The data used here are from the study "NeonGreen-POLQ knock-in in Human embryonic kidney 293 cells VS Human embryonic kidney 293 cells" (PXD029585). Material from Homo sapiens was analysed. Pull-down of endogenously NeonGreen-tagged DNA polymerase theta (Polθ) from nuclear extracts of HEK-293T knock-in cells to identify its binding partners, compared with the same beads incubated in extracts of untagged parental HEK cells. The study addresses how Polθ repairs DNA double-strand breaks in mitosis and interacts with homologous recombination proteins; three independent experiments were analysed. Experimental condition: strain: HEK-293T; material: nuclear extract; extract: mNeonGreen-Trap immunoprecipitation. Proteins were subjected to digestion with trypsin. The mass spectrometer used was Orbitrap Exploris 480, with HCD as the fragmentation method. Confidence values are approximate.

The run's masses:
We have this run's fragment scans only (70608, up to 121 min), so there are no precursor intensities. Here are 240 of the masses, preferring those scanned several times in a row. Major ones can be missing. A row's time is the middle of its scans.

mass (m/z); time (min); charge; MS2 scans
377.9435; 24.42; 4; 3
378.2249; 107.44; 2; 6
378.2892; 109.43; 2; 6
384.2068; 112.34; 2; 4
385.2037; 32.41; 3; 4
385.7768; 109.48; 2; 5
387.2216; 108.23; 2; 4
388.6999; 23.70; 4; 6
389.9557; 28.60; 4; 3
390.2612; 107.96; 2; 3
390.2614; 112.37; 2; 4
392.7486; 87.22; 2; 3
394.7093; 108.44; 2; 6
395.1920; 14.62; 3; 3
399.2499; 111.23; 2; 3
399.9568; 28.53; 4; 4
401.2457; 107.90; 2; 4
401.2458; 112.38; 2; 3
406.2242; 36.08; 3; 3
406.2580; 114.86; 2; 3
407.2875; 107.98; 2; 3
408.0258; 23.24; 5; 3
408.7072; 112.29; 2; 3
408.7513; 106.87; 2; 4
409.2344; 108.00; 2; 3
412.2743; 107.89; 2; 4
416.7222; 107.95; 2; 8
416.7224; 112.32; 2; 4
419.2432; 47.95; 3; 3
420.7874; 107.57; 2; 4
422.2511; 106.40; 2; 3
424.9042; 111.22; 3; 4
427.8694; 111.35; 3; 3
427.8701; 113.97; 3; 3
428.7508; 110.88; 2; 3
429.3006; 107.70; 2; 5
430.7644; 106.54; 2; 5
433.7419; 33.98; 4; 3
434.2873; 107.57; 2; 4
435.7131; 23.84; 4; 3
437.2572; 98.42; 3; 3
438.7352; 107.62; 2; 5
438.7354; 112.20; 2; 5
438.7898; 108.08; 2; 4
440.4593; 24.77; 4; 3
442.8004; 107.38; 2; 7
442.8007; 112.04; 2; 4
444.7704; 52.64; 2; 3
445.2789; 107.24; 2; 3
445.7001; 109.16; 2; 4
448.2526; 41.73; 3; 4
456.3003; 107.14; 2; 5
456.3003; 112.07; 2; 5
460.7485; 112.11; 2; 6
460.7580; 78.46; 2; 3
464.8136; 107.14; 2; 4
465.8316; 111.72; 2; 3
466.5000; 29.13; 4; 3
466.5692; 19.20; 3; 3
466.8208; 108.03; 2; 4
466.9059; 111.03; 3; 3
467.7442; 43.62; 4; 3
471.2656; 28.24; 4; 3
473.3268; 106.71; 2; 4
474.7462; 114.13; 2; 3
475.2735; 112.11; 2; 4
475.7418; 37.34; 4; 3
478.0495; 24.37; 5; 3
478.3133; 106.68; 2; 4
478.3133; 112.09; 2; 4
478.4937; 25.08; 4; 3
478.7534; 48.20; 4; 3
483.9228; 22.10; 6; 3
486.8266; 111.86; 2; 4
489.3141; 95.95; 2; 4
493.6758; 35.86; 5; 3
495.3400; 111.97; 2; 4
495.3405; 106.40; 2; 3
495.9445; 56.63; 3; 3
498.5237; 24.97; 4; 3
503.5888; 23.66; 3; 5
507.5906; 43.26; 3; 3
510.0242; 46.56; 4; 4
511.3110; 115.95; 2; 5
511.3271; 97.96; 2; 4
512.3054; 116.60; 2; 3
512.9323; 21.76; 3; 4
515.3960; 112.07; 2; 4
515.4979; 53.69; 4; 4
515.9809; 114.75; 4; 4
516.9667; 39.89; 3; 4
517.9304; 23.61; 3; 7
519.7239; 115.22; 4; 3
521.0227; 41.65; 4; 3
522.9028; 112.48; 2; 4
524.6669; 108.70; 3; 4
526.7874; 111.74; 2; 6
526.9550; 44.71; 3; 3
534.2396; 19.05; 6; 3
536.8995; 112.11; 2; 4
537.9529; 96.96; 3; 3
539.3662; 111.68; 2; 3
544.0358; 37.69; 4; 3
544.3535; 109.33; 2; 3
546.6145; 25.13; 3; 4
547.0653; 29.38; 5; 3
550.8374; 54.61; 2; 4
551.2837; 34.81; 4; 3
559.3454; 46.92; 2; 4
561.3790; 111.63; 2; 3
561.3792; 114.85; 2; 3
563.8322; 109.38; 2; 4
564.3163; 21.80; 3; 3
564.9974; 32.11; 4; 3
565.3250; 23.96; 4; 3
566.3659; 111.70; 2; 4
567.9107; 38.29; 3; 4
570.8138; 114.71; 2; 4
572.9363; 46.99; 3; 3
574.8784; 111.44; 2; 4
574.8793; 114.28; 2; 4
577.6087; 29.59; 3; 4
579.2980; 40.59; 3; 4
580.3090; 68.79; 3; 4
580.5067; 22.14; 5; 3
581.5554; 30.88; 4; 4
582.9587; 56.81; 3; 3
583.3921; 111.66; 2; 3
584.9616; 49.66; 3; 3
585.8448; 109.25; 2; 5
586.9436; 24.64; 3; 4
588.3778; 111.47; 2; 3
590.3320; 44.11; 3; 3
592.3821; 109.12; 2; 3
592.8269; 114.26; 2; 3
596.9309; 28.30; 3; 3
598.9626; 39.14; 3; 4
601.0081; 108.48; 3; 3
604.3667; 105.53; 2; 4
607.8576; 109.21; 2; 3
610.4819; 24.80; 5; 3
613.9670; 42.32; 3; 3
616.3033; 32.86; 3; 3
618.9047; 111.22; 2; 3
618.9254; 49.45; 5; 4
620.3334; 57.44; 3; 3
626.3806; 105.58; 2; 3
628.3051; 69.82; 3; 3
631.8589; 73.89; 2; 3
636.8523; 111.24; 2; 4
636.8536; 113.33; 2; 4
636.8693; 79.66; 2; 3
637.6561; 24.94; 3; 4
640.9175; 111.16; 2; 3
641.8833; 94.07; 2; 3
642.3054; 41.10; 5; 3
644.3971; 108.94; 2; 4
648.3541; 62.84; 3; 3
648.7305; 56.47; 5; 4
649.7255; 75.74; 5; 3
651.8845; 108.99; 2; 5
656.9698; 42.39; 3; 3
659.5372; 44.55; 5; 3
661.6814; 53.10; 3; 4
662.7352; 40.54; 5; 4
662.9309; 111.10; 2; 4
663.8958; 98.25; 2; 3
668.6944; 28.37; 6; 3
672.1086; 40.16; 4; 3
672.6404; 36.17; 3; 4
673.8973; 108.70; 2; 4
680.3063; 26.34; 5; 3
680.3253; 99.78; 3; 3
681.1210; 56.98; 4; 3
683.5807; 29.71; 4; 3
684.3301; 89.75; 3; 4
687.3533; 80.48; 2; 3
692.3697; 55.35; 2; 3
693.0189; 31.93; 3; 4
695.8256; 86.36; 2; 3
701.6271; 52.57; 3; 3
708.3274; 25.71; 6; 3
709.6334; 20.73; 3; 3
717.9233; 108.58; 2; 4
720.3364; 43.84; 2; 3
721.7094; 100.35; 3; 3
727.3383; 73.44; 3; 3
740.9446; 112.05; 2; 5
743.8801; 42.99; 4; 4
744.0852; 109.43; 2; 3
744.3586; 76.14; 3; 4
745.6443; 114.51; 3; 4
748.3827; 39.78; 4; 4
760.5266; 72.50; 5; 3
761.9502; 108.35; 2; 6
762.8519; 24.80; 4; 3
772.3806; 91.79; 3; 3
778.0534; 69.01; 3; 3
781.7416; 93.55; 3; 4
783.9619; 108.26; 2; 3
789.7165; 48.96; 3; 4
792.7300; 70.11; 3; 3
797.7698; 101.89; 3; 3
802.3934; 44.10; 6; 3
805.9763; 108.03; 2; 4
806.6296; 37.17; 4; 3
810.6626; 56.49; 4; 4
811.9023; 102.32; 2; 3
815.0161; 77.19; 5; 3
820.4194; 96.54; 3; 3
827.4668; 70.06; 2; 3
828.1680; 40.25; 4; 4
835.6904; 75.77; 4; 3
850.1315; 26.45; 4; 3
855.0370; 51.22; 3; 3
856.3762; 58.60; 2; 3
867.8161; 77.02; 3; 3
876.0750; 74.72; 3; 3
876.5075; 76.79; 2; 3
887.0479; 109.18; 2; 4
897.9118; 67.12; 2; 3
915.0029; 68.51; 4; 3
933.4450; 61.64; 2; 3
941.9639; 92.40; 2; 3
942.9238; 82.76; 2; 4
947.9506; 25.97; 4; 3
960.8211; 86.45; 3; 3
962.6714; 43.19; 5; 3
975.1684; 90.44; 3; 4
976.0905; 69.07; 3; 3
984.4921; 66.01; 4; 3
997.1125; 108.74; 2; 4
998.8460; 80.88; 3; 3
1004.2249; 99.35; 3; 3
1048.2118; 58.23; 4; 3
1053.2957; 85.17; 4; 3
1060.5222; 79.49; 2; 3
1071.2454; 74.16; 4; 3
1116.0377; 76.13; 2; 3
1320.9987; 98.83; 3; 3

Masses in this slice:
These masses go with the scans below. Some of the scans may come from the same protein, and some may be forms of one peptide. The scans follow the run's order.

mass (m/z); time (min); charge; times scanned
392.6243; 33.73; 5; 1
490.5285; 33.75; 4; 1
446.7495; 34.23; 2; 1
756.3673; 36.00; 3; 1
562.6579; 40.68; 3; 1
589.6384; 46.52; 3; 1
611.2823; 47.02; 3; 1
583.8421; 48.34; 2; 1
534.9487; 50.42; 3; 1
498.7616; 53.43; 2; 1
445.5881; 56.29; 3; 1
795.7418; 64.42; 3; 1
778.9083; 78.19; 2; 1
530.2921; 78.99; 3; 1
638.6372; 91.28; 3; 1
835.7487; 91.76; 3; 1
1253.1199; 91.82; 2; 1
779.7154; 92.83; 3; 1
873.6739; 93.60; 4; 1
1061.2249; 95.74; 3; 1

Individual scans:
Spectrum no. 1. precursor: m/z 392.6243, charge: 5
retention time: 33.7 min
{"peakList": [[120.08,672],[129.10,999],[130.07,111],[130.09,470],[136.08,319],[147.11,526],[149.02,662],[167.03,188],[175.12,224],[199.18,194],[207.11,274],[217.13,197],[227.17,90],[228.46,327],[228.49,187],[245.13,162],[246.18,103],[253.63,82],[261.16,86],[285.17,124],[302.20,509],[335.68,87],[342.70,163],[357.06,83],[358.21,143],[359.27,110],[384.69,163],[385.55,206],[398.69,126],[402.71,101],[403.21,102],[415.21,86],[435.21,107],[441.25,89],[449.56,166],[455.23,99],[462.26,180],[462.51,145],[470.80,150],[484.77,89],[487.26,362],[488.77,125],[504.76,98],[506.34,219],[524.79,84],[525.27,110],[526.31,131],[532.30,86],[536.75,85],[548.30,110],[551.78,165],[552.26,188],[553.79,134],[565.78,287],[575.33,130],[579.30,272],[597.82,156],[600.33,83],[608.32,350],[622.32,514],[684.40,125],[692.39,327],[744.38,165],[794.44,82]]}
Peptide candidates:
* IIIRGHDEREHPFLVK, probability 0.90
From: DNA-dependent protein kinase catalytic subunit (PRKDC, P78527)
Peaks accounted for: y(1) 147.11, y(2) 246.18, y(3) 359.27, y(4) 506.34, y(5)++ 302.20, y(9)+++ 385.55, b(2) 227.17, y(1)-H2O 129.10, y(1)-NH3 130.09, a(2) 199.18, internal-PFL 358.21, imm F 120.08

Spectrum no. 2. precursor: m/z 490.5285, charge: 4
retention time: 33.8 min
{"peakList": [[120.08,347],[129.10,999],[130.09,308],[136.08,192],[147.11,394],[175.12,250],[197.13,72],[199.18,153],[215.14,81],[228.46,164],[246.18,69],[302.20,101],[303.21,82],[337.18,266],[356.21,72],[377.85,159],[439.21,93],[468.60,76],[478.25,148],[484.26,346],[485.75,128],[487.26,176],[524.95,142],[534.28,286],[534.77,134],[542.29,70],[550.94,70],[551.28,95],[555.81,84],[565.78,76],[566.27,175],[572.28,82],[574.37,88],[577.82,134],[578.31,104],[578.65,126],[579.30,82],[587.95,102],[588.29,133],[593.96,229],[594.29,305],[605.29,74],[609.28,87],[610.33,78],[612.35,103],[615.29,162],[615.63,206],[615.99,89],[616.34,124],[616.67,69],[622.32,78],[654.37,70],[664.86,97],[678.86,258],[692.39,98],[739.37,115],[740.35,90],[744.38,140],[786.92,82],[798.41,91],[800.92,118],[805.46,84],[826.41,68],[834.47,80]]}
Same neutral mass as scan 1, in a different charge state and at about the same time. The peaks in common include scan 1's y(1), y(2) and y(5)++.
Peptide candidates:
* IIIRGHDEREHPFLVK, probability 0.90
From: DNA-dependent protein kinase catalytic subunit (PRKDC, P78527)
Peaks accounted for: y(1) 147.11, y(2) 246.18, y(5)++ 302.20, y(9)++ 577.82, y(14)+++ 578.31, b(7) 805.46, b(10)++ 610.33, b(11)++ 678.86, b(13)++ 800.92, b(13)+++ 534.28, y(1)-H2O 129.10, y(1)-NH3 130.09, a(2) 199.18, imm F 120.08, y(14)+++ M+1 578.65

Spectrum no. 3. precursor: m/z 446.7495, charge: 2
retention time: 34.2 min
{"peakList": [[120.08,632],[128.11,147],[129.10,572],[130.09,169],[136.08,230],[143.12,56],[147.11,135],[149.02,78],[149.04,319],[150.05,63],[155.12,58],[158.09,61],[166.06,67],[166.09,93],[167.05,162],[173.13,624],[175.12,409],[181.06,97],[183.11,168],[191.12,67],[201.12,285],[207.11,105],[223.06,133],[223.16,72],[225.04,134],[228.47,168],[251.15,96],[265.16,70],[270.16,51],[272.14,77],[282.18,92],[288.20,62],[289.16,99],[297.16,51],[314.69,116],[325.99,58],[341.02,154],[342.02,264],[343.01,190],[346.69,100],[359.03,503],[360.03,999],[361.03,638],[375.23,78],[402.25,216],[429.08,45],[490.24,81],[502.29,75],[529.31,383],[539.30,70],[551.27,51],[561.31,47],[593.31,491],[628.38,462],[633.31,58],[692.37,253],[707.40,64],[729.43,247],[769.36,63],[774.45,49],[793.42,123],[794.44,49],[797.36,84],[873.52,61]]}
Peptide candidates:
* VTVM[Oxidation]ASLR, probability 0.99
From: DNA-dependent protein kinase catalytic subunit (PRKDC, P78527)
Peaks accounted for: y(1) 175.12, y(2) 288.20, y(5) 593.31, y(5)++ 297.16, y(6) 692.37, y(6)++ 346.69, y(7) 793.42, b(2) 201.12, y(1)-NH3 158.09, y(5)-CH4SO 529.31, y(5)-CH4SO++ 265.16, y(6)-CH4SO 628.38, y(6)-CH4SO++ 314.69, y(7)-CH4SO 729.43, b(2)-H2O 183.11, b(3)-H2O 282.18, a(2) 173.13

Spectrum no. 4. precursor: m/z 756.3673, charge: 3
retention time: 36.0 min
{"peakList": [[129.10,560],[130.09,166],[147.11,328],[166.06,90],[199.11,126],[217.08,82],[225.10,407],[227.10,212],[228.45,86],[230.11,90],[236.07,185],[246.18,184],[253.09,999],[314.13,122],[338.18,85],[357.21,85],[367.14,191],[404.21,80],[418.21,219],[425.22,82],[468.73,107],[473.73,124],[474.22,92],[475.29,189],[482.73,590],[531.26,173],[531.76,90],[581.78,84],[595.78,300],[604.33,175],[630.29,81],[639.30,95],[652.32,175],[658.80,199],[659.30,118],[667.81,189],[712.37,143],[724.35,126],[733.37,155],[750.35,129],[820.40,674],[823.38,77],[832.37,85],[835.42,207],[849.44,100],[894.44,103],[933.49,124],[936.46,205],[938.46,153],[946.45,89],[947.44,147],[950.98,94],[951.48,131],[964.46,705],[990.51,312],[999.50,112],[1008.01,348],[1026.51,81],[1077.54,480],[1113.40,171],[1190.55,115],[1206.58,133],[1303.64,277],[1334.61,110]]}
Peptide candidates:
* DHNIRAQEPESGLSEETQVK, probability 0.99
From: DNA-dependent protein kinase catalytic subunit (PRKDC, P78527)
Peaks accounted for: y(1) 147.11, y(2) 246.18, y(4) 475.29, y(5) 604.33, y(6) 733.37, y(7) 820.40, y(8) 933.49, y(9) 990.51, y(10) 1077.54, y(11) 1206.58, y(12) 1303.64, y(12)++ 652.32, y(16)++ 894.44, y(17)++ 950.98, y(18)++ 1008.01, b(2) 253.09, b(3) 367.14, b(7) 835.42, b(7)++ 418.21, b(8) 964.46, b(8)++ 482.73, b(9)++ 531.26, b(10) 1190.55, b(10)++ 595.78, b(11)++ 639.30, b(12) 1334.61, b(12)++ 667.81, b(13)++ 724.35, b(17)++ 947.44, y(1)-H2O 129.10, y(1)-NH3 130.09, y(3)-NH3 357.21, y(18)-NH3++ 999.50, b(8)-H2O 946.45, b(8)-H2O++ 473.73, b(11)-H2O++ 630.29, b(12)-H2O++ 658.80, b(12)-NH3++ 659.30, b(15)-H2O++ 823.38, a(2) 225.10, a(8) 936.46, internal-EP-CO 199.11, internal-ES 217.08, internal-EP 227.10, internal-TQ 230.11, internal-PES 314.13, y(17)++ M+1 951.48

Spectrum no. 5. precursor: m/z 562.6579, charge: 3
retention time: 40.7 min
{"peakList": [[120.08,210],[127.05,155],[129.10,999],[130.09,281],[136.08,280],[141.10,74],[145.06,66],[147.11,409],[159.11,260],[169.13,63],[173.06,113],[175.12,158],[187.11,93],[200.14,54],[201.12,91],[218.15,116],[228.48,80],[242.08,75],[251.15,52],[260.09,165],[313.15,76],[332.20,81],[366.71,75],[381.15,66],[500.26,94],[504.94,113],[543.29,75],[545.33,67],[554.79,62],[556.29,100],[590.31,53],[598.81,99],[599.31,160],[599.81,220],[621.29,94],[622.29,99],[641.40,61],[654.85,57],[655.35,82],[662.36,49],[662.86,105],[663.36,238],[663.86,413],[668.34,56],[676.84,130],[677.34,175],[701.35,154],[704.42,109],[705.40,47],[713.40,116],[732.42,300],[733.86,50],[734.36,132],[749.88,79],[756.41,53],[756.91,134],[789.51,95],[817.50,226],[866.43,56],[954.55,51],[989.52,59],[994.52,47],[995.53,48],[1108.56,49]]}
Peptide candidates:
* RLYSLALHPNAFKR, probability 0.90
From: DNA-dependent protein kinase catalytic subunit (PRKDC, P78527)
Peaks accounted for: y(1) 175.12, y(6) 732.42, y(6)++ 366.71, b(6) 704.42, b(7) 817.50, b(8) 954.55, imm F 120.08, imm Y 136.08

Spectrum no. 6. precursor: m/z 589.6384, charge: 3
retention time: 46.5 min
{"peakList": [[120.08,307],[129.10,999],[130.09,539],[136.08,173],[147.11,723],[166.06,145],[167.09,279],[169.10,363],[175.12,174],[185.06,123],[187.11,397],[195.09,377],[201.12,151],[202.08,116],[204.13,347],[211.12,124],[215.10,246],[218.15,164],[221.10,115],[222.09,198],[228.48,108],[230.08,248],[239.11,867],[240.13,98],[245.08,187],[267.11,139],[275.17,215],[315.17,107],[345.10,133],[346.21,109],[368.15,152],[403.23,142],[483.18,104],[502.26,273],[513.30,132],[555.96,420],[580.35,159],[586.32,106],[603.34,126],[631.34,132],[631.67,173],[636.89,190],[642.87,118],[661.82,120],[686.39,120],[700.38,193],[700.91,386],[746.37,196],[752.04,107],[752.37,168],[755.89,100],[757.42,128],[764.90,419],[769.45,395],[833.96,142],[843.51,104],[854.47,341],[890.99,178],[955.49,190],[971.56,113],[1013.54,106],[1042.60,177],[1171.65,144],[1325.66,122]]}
Peptide candidates:
* THEDIEAQIREIQGK, probability 0.99
From: Splicing factor 3B subunit 1 (SF3B1, O75533)
Peaks accounted for: y(1) 147.11, y(2) 204.13, y(8) 971.56, y(9) 1042.60, y(10) 1171.65, y(10)++ 586.32, y(11)++ 642.87, y(12)++ 700.38, y(13)++ 764.90, y(14)+++ 555.96, b(2) 239.11, b(3) 368.15, b(4) 483.18, b(11)++ 661.82, y(1)-H2O 129.10, y(1)-NH3 130.09, y(2)-NH3 187.11, y(3)-NH3 315.17, b(2)-H2O 221.10, a(2) 211.12
Probable co-eluting peptide: VDNDENEHQLSLRTVSLGAGAK [z=4] - b(2) 215.10, y(2) 218.15, y(3) 275.17, y(4) 346.21, y(5) 403.23, y(7) 603.34

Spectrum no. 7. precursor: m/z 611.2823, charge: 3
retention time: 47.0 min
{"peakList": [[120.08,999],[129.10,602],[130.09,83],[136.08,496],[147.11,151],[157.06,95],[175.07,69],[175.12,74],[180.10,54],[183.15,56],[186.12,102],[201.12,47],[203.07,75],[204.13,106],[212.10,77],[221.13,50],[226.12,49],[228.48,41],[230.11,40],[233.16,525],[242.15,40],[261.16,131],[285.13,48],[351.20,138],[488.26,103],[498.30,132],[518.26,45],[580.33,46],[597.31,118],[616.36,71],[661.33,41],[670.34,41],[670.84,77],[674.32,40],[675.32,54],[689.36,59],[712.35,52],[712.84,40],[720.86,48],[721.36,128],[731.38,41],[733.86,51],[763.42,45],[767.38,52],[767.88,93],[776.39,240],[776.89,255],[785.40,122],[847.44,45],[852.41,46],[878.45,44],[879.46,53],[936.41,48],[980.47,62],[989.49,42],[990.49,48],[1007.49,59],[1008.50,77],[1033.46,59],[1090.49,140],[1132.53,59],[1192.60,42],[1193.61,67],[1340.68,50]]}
Peptide candidates:
* SDYSEAAKQYDEALNK, probability 0.90
From: DNA-dependent protein kinase catalytic subunit (PRKDC, P78527)
Peaks accounted for: y(1) 147.11, y(2) 261.16, y(7) 852.41, y(8) 980.47, y(13)++ 733.86, b(2) 203.07, y(1)-H2O 129.10, y(1)-NH3 130.09, a(2) 175.07, imm Y 136.08

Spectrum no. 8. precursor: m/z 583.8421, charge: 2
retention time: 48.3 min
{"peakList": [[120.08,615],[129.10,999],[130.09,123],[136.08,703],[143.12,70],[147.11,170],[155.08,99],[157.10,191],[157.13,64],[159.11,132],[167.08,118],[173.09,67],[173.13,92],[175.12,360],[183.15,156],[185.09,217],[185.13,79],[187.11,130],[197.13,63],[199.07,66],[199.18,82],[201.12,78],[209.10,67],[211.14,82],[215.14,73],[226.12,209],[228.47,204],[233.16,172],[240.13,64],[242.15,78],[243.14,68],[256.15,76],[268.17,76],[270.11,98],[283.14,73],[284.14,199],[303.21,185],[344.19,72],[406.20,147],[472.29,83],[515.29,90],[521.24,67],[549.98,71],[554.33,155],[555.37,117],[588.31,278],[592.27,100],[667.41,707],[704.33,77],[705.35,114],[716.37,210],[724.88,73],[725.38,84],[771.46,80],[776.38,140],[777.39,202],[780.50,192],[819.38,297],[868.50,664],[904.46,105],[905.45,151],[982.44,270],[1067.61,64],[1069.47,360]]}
Peptide candidates: unknown

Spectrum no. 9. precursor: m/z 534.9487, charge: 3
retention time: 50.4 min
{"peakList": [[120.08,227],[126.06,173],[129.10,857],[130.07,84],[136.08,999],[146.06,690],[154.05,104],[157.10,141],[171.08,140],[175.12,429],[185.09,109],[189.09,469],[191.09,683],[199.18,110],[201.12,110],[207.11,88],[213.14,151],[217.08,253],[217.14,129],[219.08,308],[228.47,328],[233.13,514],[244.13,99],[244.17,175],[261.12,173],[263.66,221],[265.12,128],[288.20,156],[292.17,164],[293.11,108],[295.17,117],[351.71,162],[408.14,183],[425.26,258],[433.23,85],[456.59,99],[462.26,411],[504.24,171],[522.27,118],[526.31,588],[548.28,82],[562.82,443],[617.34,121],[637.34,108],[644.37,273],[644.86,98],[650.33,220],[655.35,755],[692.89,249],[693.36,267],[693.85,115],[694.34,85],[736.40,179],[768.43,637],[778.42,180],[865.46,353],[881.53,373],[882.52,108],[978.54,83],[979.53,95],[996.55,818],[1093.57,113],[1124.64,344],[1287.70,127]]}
Peptide candidates:
* MSPYKDILETHLR, probability 0.99
From: DNA-dependent protein kinase catalytic subunit (PRKDC, P78527)
Peaks accounted for: y(1) 175.12, y(2) 288.20, y(3) 425.26, y(3)++ 213.14, y(4) 526.31, y(4)++ 263.66, y(5) 655.35, y(6) 768.43, y(7) 881.53, y(8) 996.55, y(9) 1124.64, y(9)++ 562.82, y(10) 1287.70, y(11)++ 692.89, y(11)+++ 462.26, y(12)++ 736.40, b(2) 219.08, y(5)-H2O 637.34, y(8)-H2O 978.54, a(2) 191.09, internal-SP-CO 157.10, internal-SP 185.09, internal-PY-CO 233.13, internal-KD 244.13, internal-PY 261.12, internal-YK 292.17, internal-PYKD 504.24, imm Y 136.08

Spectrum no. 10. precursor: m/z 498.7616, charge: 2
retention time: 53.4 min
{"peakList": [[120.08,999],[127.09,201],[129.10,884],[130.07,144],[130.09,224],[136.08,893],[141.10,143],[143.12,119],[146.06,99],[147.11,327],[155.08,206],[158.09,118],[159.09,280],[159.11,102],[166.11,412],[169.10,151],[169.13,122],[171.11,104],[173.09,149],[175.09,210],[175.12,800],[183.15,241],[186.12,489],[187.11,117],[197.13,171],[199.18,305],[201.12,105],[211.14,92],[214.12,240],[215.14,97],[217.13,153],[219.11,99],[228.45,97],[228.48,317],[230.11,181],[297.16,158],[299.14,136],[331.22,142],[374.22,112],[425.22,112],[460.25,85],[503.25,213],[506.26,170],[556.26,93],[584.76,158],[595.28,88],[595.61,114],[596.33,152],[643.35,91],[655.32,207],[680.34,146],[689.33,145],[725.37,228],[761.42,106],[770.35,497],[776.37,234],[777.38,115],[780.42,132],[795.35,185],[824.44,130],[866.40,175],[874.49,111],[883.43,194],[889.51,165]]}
Peptide candidates:
* ILDVMYSR, probability 0.99
From: DNA-dependent protein kinase catalytic subunit (PRKDC, P78527)
Peaks accounted for: y(1) 175.12, y(3) 425.22, y(4) 556.26, y(5) 655.32, y(6) 770.35, y(7) 883.43, y(1)-NH3 158.09, y(7)-NH3 866.40, a(2) 199.18, imm Y 136.08

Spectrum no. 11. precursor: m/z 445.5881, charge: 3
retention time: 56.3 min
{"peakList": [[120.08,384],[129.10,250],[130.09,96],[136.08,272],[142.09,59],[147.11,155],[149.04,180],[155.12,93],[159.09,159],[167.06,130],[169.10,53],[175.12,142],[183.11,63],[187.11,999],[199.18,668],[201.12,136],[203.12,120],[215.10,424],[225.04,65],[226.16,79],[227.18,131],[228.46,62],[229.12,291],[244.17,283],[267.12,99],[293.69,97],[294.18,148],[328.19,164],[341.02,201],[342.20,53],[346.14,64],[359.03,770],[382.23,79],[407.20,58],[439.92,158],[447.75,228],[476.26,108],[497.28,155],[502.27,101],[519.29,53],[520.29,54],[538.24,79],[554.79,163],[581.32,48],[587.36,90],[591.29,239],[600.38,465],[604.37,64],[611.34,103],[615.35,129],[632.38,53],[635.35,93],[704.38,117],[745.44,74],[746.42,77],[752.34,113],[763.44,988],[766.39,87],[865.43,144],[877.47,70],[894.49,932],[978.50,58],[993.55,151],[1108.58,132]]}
Relative to scan 10, this peptide measures about 338.23 Da heavier. Shifted by that mass: scan 10's y(3) to 763.44 (y(6) here), y(4) to 894.49 (y(7) here), y(5) to 993.55 (y(8) here), y(6) to 1108.58 (y(9) here).
Peptide candidates:
* ILDVMYSRLPK, probability 0.99
From: DNA-dependent protein kinase catalytic subunit (PRKDC, P78527)
Peaks accounted for: y(1) 147.11, y(2) 244.17, y(5) 600.38, y(6) 763.44, y(6)++ 382.23, y(7) 894.49, y(7)++ 447.75, y(8) 993.55, y(8)++ 497.28, y(9) 1108.58, y(9)++ 554.79, y(10)++ 611.34, b(2) 227.18, b(3) 342.20, b(8) 978.50, y(1)-H2O 129.10, y(1)-NH3 130.09, y(2)-H2O 226.16, y(6)-H2O 745.44, y(6)-NH3 746.42, y(7)-NH3 877.47, a(2) 199.18, precursor-NH3+++ 439.92, internal-DV-CO 187.11, internal-LD-CO 201.12, internal-DV 215.10, internal-LD 229.12, internal-LDV 328.19, internal-DVM 346.14, internal-YSR 407.20, imm Y 136.08

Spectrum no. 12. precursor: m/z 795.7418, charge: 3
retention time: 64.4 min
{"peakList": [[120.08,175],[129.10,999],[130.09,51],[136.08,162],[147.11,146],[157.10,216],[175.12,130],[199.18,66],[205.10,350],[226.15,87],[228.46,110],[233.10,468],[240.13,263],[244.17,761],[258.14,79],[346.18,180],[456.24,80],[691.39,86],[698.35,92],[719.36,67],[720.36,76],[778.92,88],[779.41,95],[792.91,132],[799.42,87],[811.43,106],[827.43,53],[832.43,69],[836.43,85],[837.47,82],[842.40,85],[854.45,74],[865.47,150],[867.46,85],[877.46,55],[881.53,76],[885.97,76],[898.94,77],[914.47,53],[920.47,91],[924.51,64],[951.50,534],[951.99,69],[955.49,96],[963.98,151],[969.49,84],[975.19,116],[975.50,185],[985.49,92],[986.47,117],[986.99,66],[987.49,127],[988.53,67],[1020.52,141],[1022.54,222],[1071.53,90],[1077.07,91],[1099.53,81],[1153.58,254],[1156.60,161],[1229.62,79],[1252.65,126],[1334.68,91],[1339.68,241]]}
Peptide candidates:
* TMIISPERLDPFADGGKTPDPK, probability 0.99
From: Splicing factor 3B subunit 1 (SF3B1, O75533)
Peaks accounted for: y(1) 147.11, y(2) 244.17, y(4) 456.24, y(8) 799.42, y(9) 914.47, y(10) 985.49, y(12) 1229.62, y(17)++ 920.47, y(18)++ 963.98, y(19)++ 1020.52, y(20)++ 1077.07, b(2) 233.10, b(3) 346.18, b(10) 1156.60, b(20)++ 1071.53, y(1)-H2O 129.10, y(1)-NH3 130.09, y(2)-H2O 226.15, y(14)-H2O++ 720.36, b(16)-NH3++ 842.40, a(2) 205.10, imm F 120.08
Probable co-eluting peptide: KEPAWRPSGIPEKDLHSVMAPYFLQQR [z=4] - y(1) 175.12, b(2) 258.14, y(5) 691.39, y(6) 854.45, b(7) 865.47, y(7) 951.50, y(8) 1022.54, y(9) 1153.58, y(10) 1252.65, y(11) 1339.68

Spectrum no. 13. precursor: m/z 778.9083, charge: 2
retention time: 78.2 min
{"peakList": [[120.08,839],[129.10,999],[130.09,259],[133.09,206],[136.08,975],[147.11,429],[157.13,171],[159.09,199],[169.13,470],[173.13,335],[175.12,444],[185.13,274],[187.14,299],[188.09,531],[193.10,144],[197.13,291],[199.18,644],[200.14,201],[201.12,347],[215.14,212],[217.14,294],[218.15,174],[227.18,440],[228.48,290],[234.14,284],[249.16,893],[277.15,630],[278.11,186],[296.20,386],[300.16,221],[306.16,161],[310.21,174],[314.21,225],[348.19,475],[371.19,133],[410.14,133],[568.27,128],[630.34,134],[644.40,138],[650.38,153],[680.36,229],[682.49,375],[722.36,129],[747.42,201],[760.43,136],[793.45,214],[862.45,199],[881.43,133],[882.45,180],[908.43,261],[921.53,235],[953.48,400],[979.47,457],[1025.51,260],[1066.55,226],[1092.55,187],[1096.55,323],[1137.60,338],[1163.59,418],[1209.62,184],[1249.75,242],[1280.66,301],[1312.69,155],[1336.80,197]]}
Peptide candidates:
* LMDEFKIGELFSK, probability 0.99
From: DNA-dependent protein kinase catalytic subunit (PRKDC, P78527)
Peaks accounted for: y(1) 147.11, y(2) 234.14, y(6) 680.36, y(7) 793.45, y(8) 921.53, y(11) 1312.69, y(12)++ 722.36, y(1)-H2O 129.10, y(1)-NH3 130.09, a(2) 217.14, imm F 120.08

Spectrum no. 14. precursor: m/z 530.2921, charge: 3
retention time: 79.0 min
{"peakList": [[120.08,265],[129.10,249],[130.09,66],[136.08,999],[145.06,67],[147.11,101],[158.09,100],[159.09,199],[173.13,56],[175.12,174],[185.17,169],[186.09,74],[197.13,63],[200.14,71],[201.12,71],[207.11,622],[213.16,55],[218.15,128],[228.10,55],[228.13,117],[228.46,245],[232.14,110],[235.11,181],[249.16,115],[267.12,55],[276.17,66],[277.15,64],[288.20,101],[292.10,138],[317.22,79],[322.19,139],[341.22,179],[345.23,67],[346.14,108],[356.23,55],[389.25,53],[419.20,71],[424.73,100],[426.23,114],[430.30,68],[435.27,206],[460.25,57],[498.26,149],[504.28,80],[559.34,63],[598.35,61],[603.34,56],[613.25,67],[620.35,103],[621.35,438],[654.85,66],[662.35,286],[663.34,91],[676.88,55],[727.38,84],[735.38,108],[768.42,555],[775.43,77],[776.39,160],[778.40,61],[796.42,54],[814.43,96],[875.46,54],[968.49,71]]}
Peptide candidates:
* KNILEESLCELVAK, probability 0.90
From: DNA-dependent protein kinase catalytic subunit (PRKDC, P78527)
Peaks accounted for: y(1) 147.11, y(2) 218.15, y(3) 317.22, y(4) 430.30, y(5) 559.34, y(6) 662.35, y(7) 775.43, b(3) 356.23, b(5) 598.35, b(7) 814.43, y(1)-H2O 129.10, y(1)-NH3 130.09, y(2)-H2O 200.14, y(2)-NH3 201.12, b(7)-H2O 796.42

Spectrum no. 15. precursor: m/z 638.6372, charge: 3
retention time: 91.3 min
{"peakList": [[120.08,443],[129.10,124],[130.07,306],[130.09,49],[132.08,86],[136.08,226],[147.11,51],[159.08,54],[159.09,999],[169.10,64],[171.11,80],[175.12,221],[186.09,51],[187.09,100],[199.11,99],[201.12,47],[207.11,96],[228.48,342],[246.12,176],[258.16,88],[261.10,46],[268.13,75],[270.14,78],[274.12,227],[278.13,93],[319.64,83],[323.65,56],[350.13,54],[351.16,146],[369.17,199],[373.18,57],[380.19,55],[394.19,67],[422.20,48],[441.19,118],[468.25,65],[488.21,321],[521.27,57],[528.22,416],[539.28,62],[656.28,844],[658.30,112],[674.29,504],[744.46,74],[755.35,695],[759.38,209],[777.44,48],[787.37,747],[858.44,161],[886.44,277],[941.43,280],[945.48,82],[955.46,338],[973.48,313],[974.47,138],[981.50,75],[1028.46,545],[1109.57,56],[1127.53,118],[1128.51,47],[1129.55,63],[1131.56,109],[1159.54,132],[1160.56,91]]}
Peptide candidates:
* TRDDWLVSWVQSYCR, probability 0.99
From: DNA-dependent protein kinase catalytic subunit (PRKDC, P78527)
Peaks accounted for: y(1) 175.12, y(2) 278.13, y(3) 441.19, y(4) 528.22, y(5) 656.28, y(6) 755.35, y(7) 941.43, y(8) 1028.46, y(9) 1127.53, b(2) 258.16, b(3) 373.18, b(4) 488.21, b(5) 674.29, b(6) 787.37, b(6)++ 394.19, b(7) 886.44, b(8) 973.48, b(9) 1159.54, y(2)-NH3 261.10, y(5)-H2O++ 319.64, y(6)-H2O++ 369.17, b(8)-H2O 955.46, a(6) 759.38, a(7) 858.44, a(8) 945.48, a(9) 1131.56, internal-SW-CO 246.12, internal-SW 274.12, imm Y 136.08, imm W 159.09

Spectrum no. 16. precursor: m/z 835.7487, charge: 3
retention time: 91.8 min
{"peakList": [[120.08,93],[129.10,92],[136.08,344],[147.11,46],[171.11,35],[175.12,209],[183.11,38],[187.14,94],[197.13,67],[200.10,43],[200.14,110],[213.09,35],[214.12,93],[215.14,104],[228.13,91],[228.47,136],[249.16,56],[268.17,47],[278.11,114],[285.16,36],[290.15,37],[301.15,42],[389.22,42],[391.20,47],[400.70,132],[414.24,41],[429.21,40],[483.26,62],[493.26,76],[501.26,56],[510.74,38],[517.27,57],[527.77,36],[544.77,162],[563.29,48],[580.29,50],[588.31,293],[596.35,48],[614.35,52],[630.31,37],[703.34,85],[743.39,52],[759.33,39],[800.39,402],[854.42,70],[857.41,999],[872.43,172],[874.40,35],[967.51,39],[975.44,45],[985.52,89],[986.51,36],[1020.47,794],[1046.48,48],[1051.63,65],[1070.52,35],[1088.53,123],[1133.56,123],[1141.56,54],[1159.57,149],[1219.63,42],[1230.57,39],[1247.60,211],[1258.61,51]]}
Peptide candidates:
* ITAQSIEELCAVNLYGPDAQVDR, probability 0.99
From: DNA-dependent protein kinase catalytic subunit (PRKDC, P78527)
Peaks accounted for: y(1) 175.12, y(2) 290.15, y(3) 389.22, y(4) 517.27, y(5) 588.31, y(6) 703.34, y(7) 800.39, y(7)++ 400.70, y(8) 857.41, y(8)++ 429.21, y(9) 1020.47, y(9)++ 510.74, y(10) 1133.56, y(11) 1247.60, b(2) 215.14, b(4) 414.24, b(5) 501.26, b(6) 614.35, b(7) 743.39, b(8) 872.43, b(9) 985.52, b(10) 1088.53, b(11) 1159.57, y(11)-NH3 1230.57, b(2)-H2O 197.13, b(3)-H2O 268.17, b(5)-H2O 483.26, b(6)-H2O 596.35, b(8)-H2O 854.42, b(9)-H2O 967.51, b(10)-H2O 1070.52, b(11)-H2O 1141.56, a(2) 187.14, internal-AV 171.11, internal-AQ 200.10, internal-NL-CO 200.14, internal-PD 213.09, internal-VN 214.12, internal-NL 228.13, internal-TAQ 301.15, internal-NLY 391.20, imm Y 136.08

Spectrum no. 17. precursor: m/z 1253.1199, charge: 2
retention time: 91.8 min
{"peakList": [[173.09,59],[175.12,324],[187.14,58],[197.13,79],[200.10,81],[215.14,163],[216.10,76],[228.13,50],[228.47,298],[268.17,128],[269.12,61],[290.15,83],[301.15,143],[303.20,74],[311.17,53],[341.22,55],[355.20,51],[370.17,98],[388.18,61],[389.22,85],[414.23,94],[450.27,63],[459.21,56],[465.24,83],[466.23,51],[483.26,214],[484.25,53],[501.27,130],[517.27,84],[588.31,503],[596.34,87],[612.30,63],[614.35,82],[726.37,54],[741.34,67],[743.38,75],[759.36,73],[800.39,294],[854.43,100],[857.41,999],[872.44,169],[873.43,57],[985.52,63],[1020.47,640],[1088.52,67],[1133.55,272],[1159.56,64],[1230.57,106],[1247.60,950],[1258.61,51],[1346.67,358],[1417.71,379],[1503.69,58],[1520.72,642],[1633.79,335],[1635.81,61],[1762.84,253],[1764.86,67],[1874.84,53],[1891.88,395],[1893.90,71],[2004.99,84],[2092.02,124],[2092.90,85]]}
The same neutral mass as scan 16, in a different charge state and at about the same time. Recurring here: scan 16's y(3), y(4), y(5), y(7), y(8), y(9), y(10) and y(11).
Peptide candidates:
* ITAQSIEELCAVNLYGPDAQVDR, probability 0.99
From: DNA-dependent protein kinase catalytic subunit (PRKDC, P78527)
Peaks accounted for: y(1) 175.12, y(2) 290.15, y(3) 389.22, y(4) 517.27, y(5) 588.31, y(7) 800.39, y(8) 857.41, y(9) 1020.47, y(10) 1133.55, y(11) 1247.60, y(12) 1346.67, y(13) 1417.71, y(14) 1520.72, y(15) 1633.79, y(16) 1762.84, y(17) 1891.88, b(2) 215.14, b(4) 414.23, b(5) 501.27, b(6) 614.35, b(8) 872.44, b(9) 985.52, b(10) 1088.52, b(11) 1159.56, y(11)-NH3 1230.57, y(14)-NH3 1503.69, y(17)-NH3 1874.84, b(2)-H2O 197.13, b(3)-H2O 268.17, b(5)-H2O 483.26, b(6)-H2O 596.34, b(7)-NH3 726.37, b(8)-H2O 854.43, a(2) 187.14, internal-TA 173.09, internal-AQ 200.10, internal-QS 216.10, internal-NL 228.13, internal-TAQ 301.15, internal-TAQS 388.18, internal-SIEE 459.21

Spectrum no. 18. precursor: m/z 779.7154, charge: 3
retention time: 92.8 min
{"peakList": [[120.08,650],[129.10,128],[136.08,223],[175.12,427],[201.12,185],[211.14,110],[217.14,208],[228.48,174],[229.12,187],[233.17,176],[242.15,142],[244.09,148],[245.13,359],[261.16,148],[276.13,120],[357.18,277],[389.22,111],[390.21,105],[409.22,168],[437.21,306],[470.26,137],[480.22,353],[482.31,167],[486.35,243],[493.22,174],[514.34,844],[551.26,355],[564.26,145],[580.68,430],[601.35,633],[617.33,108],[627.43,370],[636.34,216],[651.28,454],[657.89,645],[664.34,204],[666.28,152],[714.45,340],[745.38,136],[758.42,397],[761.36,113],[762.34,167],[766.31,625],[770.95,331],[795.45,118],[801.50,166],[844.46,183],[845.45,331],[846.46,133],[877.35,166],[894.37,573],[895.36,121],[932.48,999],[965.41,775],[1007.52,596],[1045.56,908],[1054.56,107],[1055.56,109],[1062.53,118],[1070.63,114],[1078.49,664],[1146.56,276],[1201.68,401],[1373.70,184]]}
Peptide candidates:
* VEQLFQVMNGILAQDSACSQR, probability 0.99
From: DNA-dependent protein kinase catalytic subunit (PRKDC, P78527)
Peaks accounted for: y(1) 175.12, y(3) 390.21, y(4) 493.22, y(5) 564.26, y(6) 651.28, y(7) 766.31, y(8) 894.37, y(9) 965.41, y(10) 1078.49, b(2) 229.12, b(3) 357.18, b(4) 470.26, b(5) 617.33, b(6) 745.38, b(7) 844.46, b(10) 1146.56, y(8)-NH3 877.35, a(2) 201.12, internal-QLF 389.22, imm F 120.08

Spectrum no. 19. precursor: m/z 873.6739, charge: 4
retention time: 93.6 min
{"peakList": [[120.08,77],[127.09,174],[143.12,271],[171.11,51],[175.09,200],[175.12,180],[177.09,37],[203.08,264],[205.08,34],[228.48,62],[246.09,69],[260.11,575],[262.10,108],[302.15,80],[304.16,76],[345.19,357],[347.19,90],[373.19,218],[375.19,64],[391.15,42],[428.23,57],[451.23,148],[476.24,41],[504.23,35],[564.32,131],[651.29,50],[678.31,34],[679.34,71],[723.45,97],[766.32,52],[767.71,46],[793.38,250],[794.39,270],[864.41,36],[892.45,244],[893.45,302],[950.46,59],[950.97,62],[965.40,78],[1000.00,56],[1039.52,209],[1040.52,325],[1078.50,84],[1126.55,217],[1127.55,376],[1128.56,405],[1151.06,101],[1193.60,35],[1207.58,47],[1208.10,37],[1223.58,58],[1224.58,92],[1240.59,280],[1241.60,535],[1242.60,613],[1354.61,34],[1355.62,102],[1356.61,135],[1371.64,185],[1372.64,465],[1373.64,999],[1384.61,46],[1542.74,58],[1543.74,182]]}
Compared with scan 18, this peptide measures about 1154.54 Da heavier. The peaks in common include scan 18's y(1), y(6), y(7), y(9) and y(10).
Peptide candidates:
* GGEDLRQDQRVEQLFQVMNGILAQDSACSQR, probability 0.90
From: DNA-dependent protein kinase catalytic subunit (PRKDC, P78527)
Peaks accounted for: y(1) 175.12, y(6) 651.29, y(7) 766.32, y(9) 965.40, y(10) 1078.50, y(29)+++ 1126.55, b(16)++ 950.46, b(17)++ 1000.00, b(20)++ 1151.06, b(20)+++ 767.71, b(28)-H2O++ 1542.74, imm F 120.08

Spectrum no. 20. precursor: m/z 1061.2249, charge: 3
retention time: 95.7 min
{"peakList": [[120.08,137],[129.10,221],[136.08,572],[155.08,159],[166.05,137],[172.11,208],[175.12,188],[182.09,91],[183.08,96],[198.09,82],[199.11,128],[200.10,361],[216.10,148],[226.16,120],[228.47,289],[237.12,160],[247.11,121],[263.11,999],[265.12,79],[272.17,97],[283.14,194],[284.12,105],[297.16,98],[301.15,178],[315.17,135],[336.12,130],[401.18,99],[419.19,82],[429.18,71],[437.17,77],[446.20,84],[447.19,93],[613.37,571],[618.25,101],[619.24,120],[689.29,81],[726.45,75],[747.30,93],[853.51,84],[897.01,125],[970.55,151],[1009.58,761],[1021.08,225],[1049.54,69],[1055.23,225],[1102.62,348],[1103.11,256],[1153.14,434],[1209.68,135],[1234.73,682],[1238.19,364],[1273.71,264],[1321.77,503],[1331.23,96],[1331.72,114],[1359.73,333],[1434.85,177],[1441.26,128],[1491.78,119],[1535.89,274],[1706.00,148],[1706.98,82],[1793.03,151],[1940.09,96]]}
Peptide candidates:
* QATYGDAGLTYTFSGLTLSPKPWIPVLER, probability 0.99
From: DNA oxidative demethylase ALKBH2 (ALKBH2, Q6NS38)
Peaks accounted for: y(1) 175.12, y(5) 613.37, y(6) 726.45, y(8) 1009.58, y(10) 1234.73, y(11) 1321.77, y(12) 1434.85, y(13) 1535.89, y(15) 1706.00, y(15)++ 853.51, y(16) 1793.03, y(17)++ 970.55, y(18)++ 1021.08, y(19)++ 1102.62, y(20)++ 1153.14, y(21)++ 1209.68, y(22)++ 1238.19, y(23)++ 1273.71, y(25)++ 1359.73, y(26)++ 1441.26, y(27)++ 1491.78, b(2) 200.10, b(3) 301.15, b(2)-H2O 182.09, b(2)-NH3 183.08, b(3)-H2O 283.14, b(3)-NH3 284.12, b(4)-H2O 446.20, b(4)-NH3 447.19, b(6)-H2O 618.25, b(6)-NH3 619.24, b(7)-H2O 689.29, b(8)-NH3 747.30, a(2) 172.11, precursor-H2O+++ 1055.23, internal-PK 226.16, internal-TY-CO 237.12, internal-TY 265.12, internal-YGD 336.12, internal-TYGD 437.17, imm F 120.08, imm Y 136.08

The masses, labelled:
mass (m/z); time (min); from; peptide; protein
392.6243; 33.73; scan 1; IIIRGHDEREHPFLVK; PRKDC
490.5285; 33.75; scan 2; IIIRGHDEREHPFLVK; PRKDC
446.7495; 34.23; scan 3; VTVM[Oxidation]ASLR; PRKDC
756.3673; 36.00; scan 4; DHNIRAQEPESGLSEETQVK; PRKDC
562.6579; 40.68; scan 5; RLYSLALHPNAFKR; PRKDC
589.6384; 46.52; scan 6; THEDIEAQIREIQGK; SF3B1
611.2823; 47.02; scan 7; SDYSEAAKQYDEALNK; PRKDC
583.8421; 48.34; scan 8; unassigned; -
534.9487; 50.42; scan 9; MSPYKDILETHLR; PRKDC
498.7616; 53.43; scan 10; ILDVMYSR; PRKDC
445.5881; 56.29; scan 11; ILDVMYSRLPK; PRKDC
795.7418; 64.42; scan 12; TMIISPERLDPFADGGKTPDPK; SF3B1
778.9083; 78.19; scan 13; LMDEFKIGELFSK; PRKDC
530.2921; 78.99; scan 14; KNILEESLCELVAK; PRKDC
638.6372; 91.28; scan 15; TRDDWLVSWVQSYCR; PRKDC
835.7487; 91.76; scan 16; ITAQSIEELCAVNLYGPDAQVDR; PRKDC
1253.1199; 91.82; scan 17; ITAQSIEELCAVNLYGPDAQVDR; PRKDC
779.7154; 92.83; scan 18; VEQLFQVMNGILAQDSACSQR; PRKDC
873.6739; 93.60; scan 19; GGEDLRQDQRVEQLFQVMNGILAQDSACSQR; PRKDC
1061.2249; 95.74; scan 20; QATYGDAGLTYTFSGLTLSPKPWIPVLER; ALKBH2

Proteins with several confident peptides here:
- Scans 1, 2, 3, 4, 5, 7, 9, 10, 11, 13, 14, 15, 16, 17, 18 and 19: 14 peptides of DNA-dependent protein kinase catalytic subunit (PRKDC, P78527). These scans cover residues 143-155, 1062-1075, 1408-1420, 1423-1445, 1876-1886, 2334-2347, 2963-2978, 3268-3282, 3726-3733, 3738-3784 and 4086-4105 of its 4128 residues.
- Scans 6 and 12: 2 peptides of Splicing factor 3B subunit 1 (SF3B1, O75533). These scans cover residues 7-21 and 125-146 of its 1304 residues.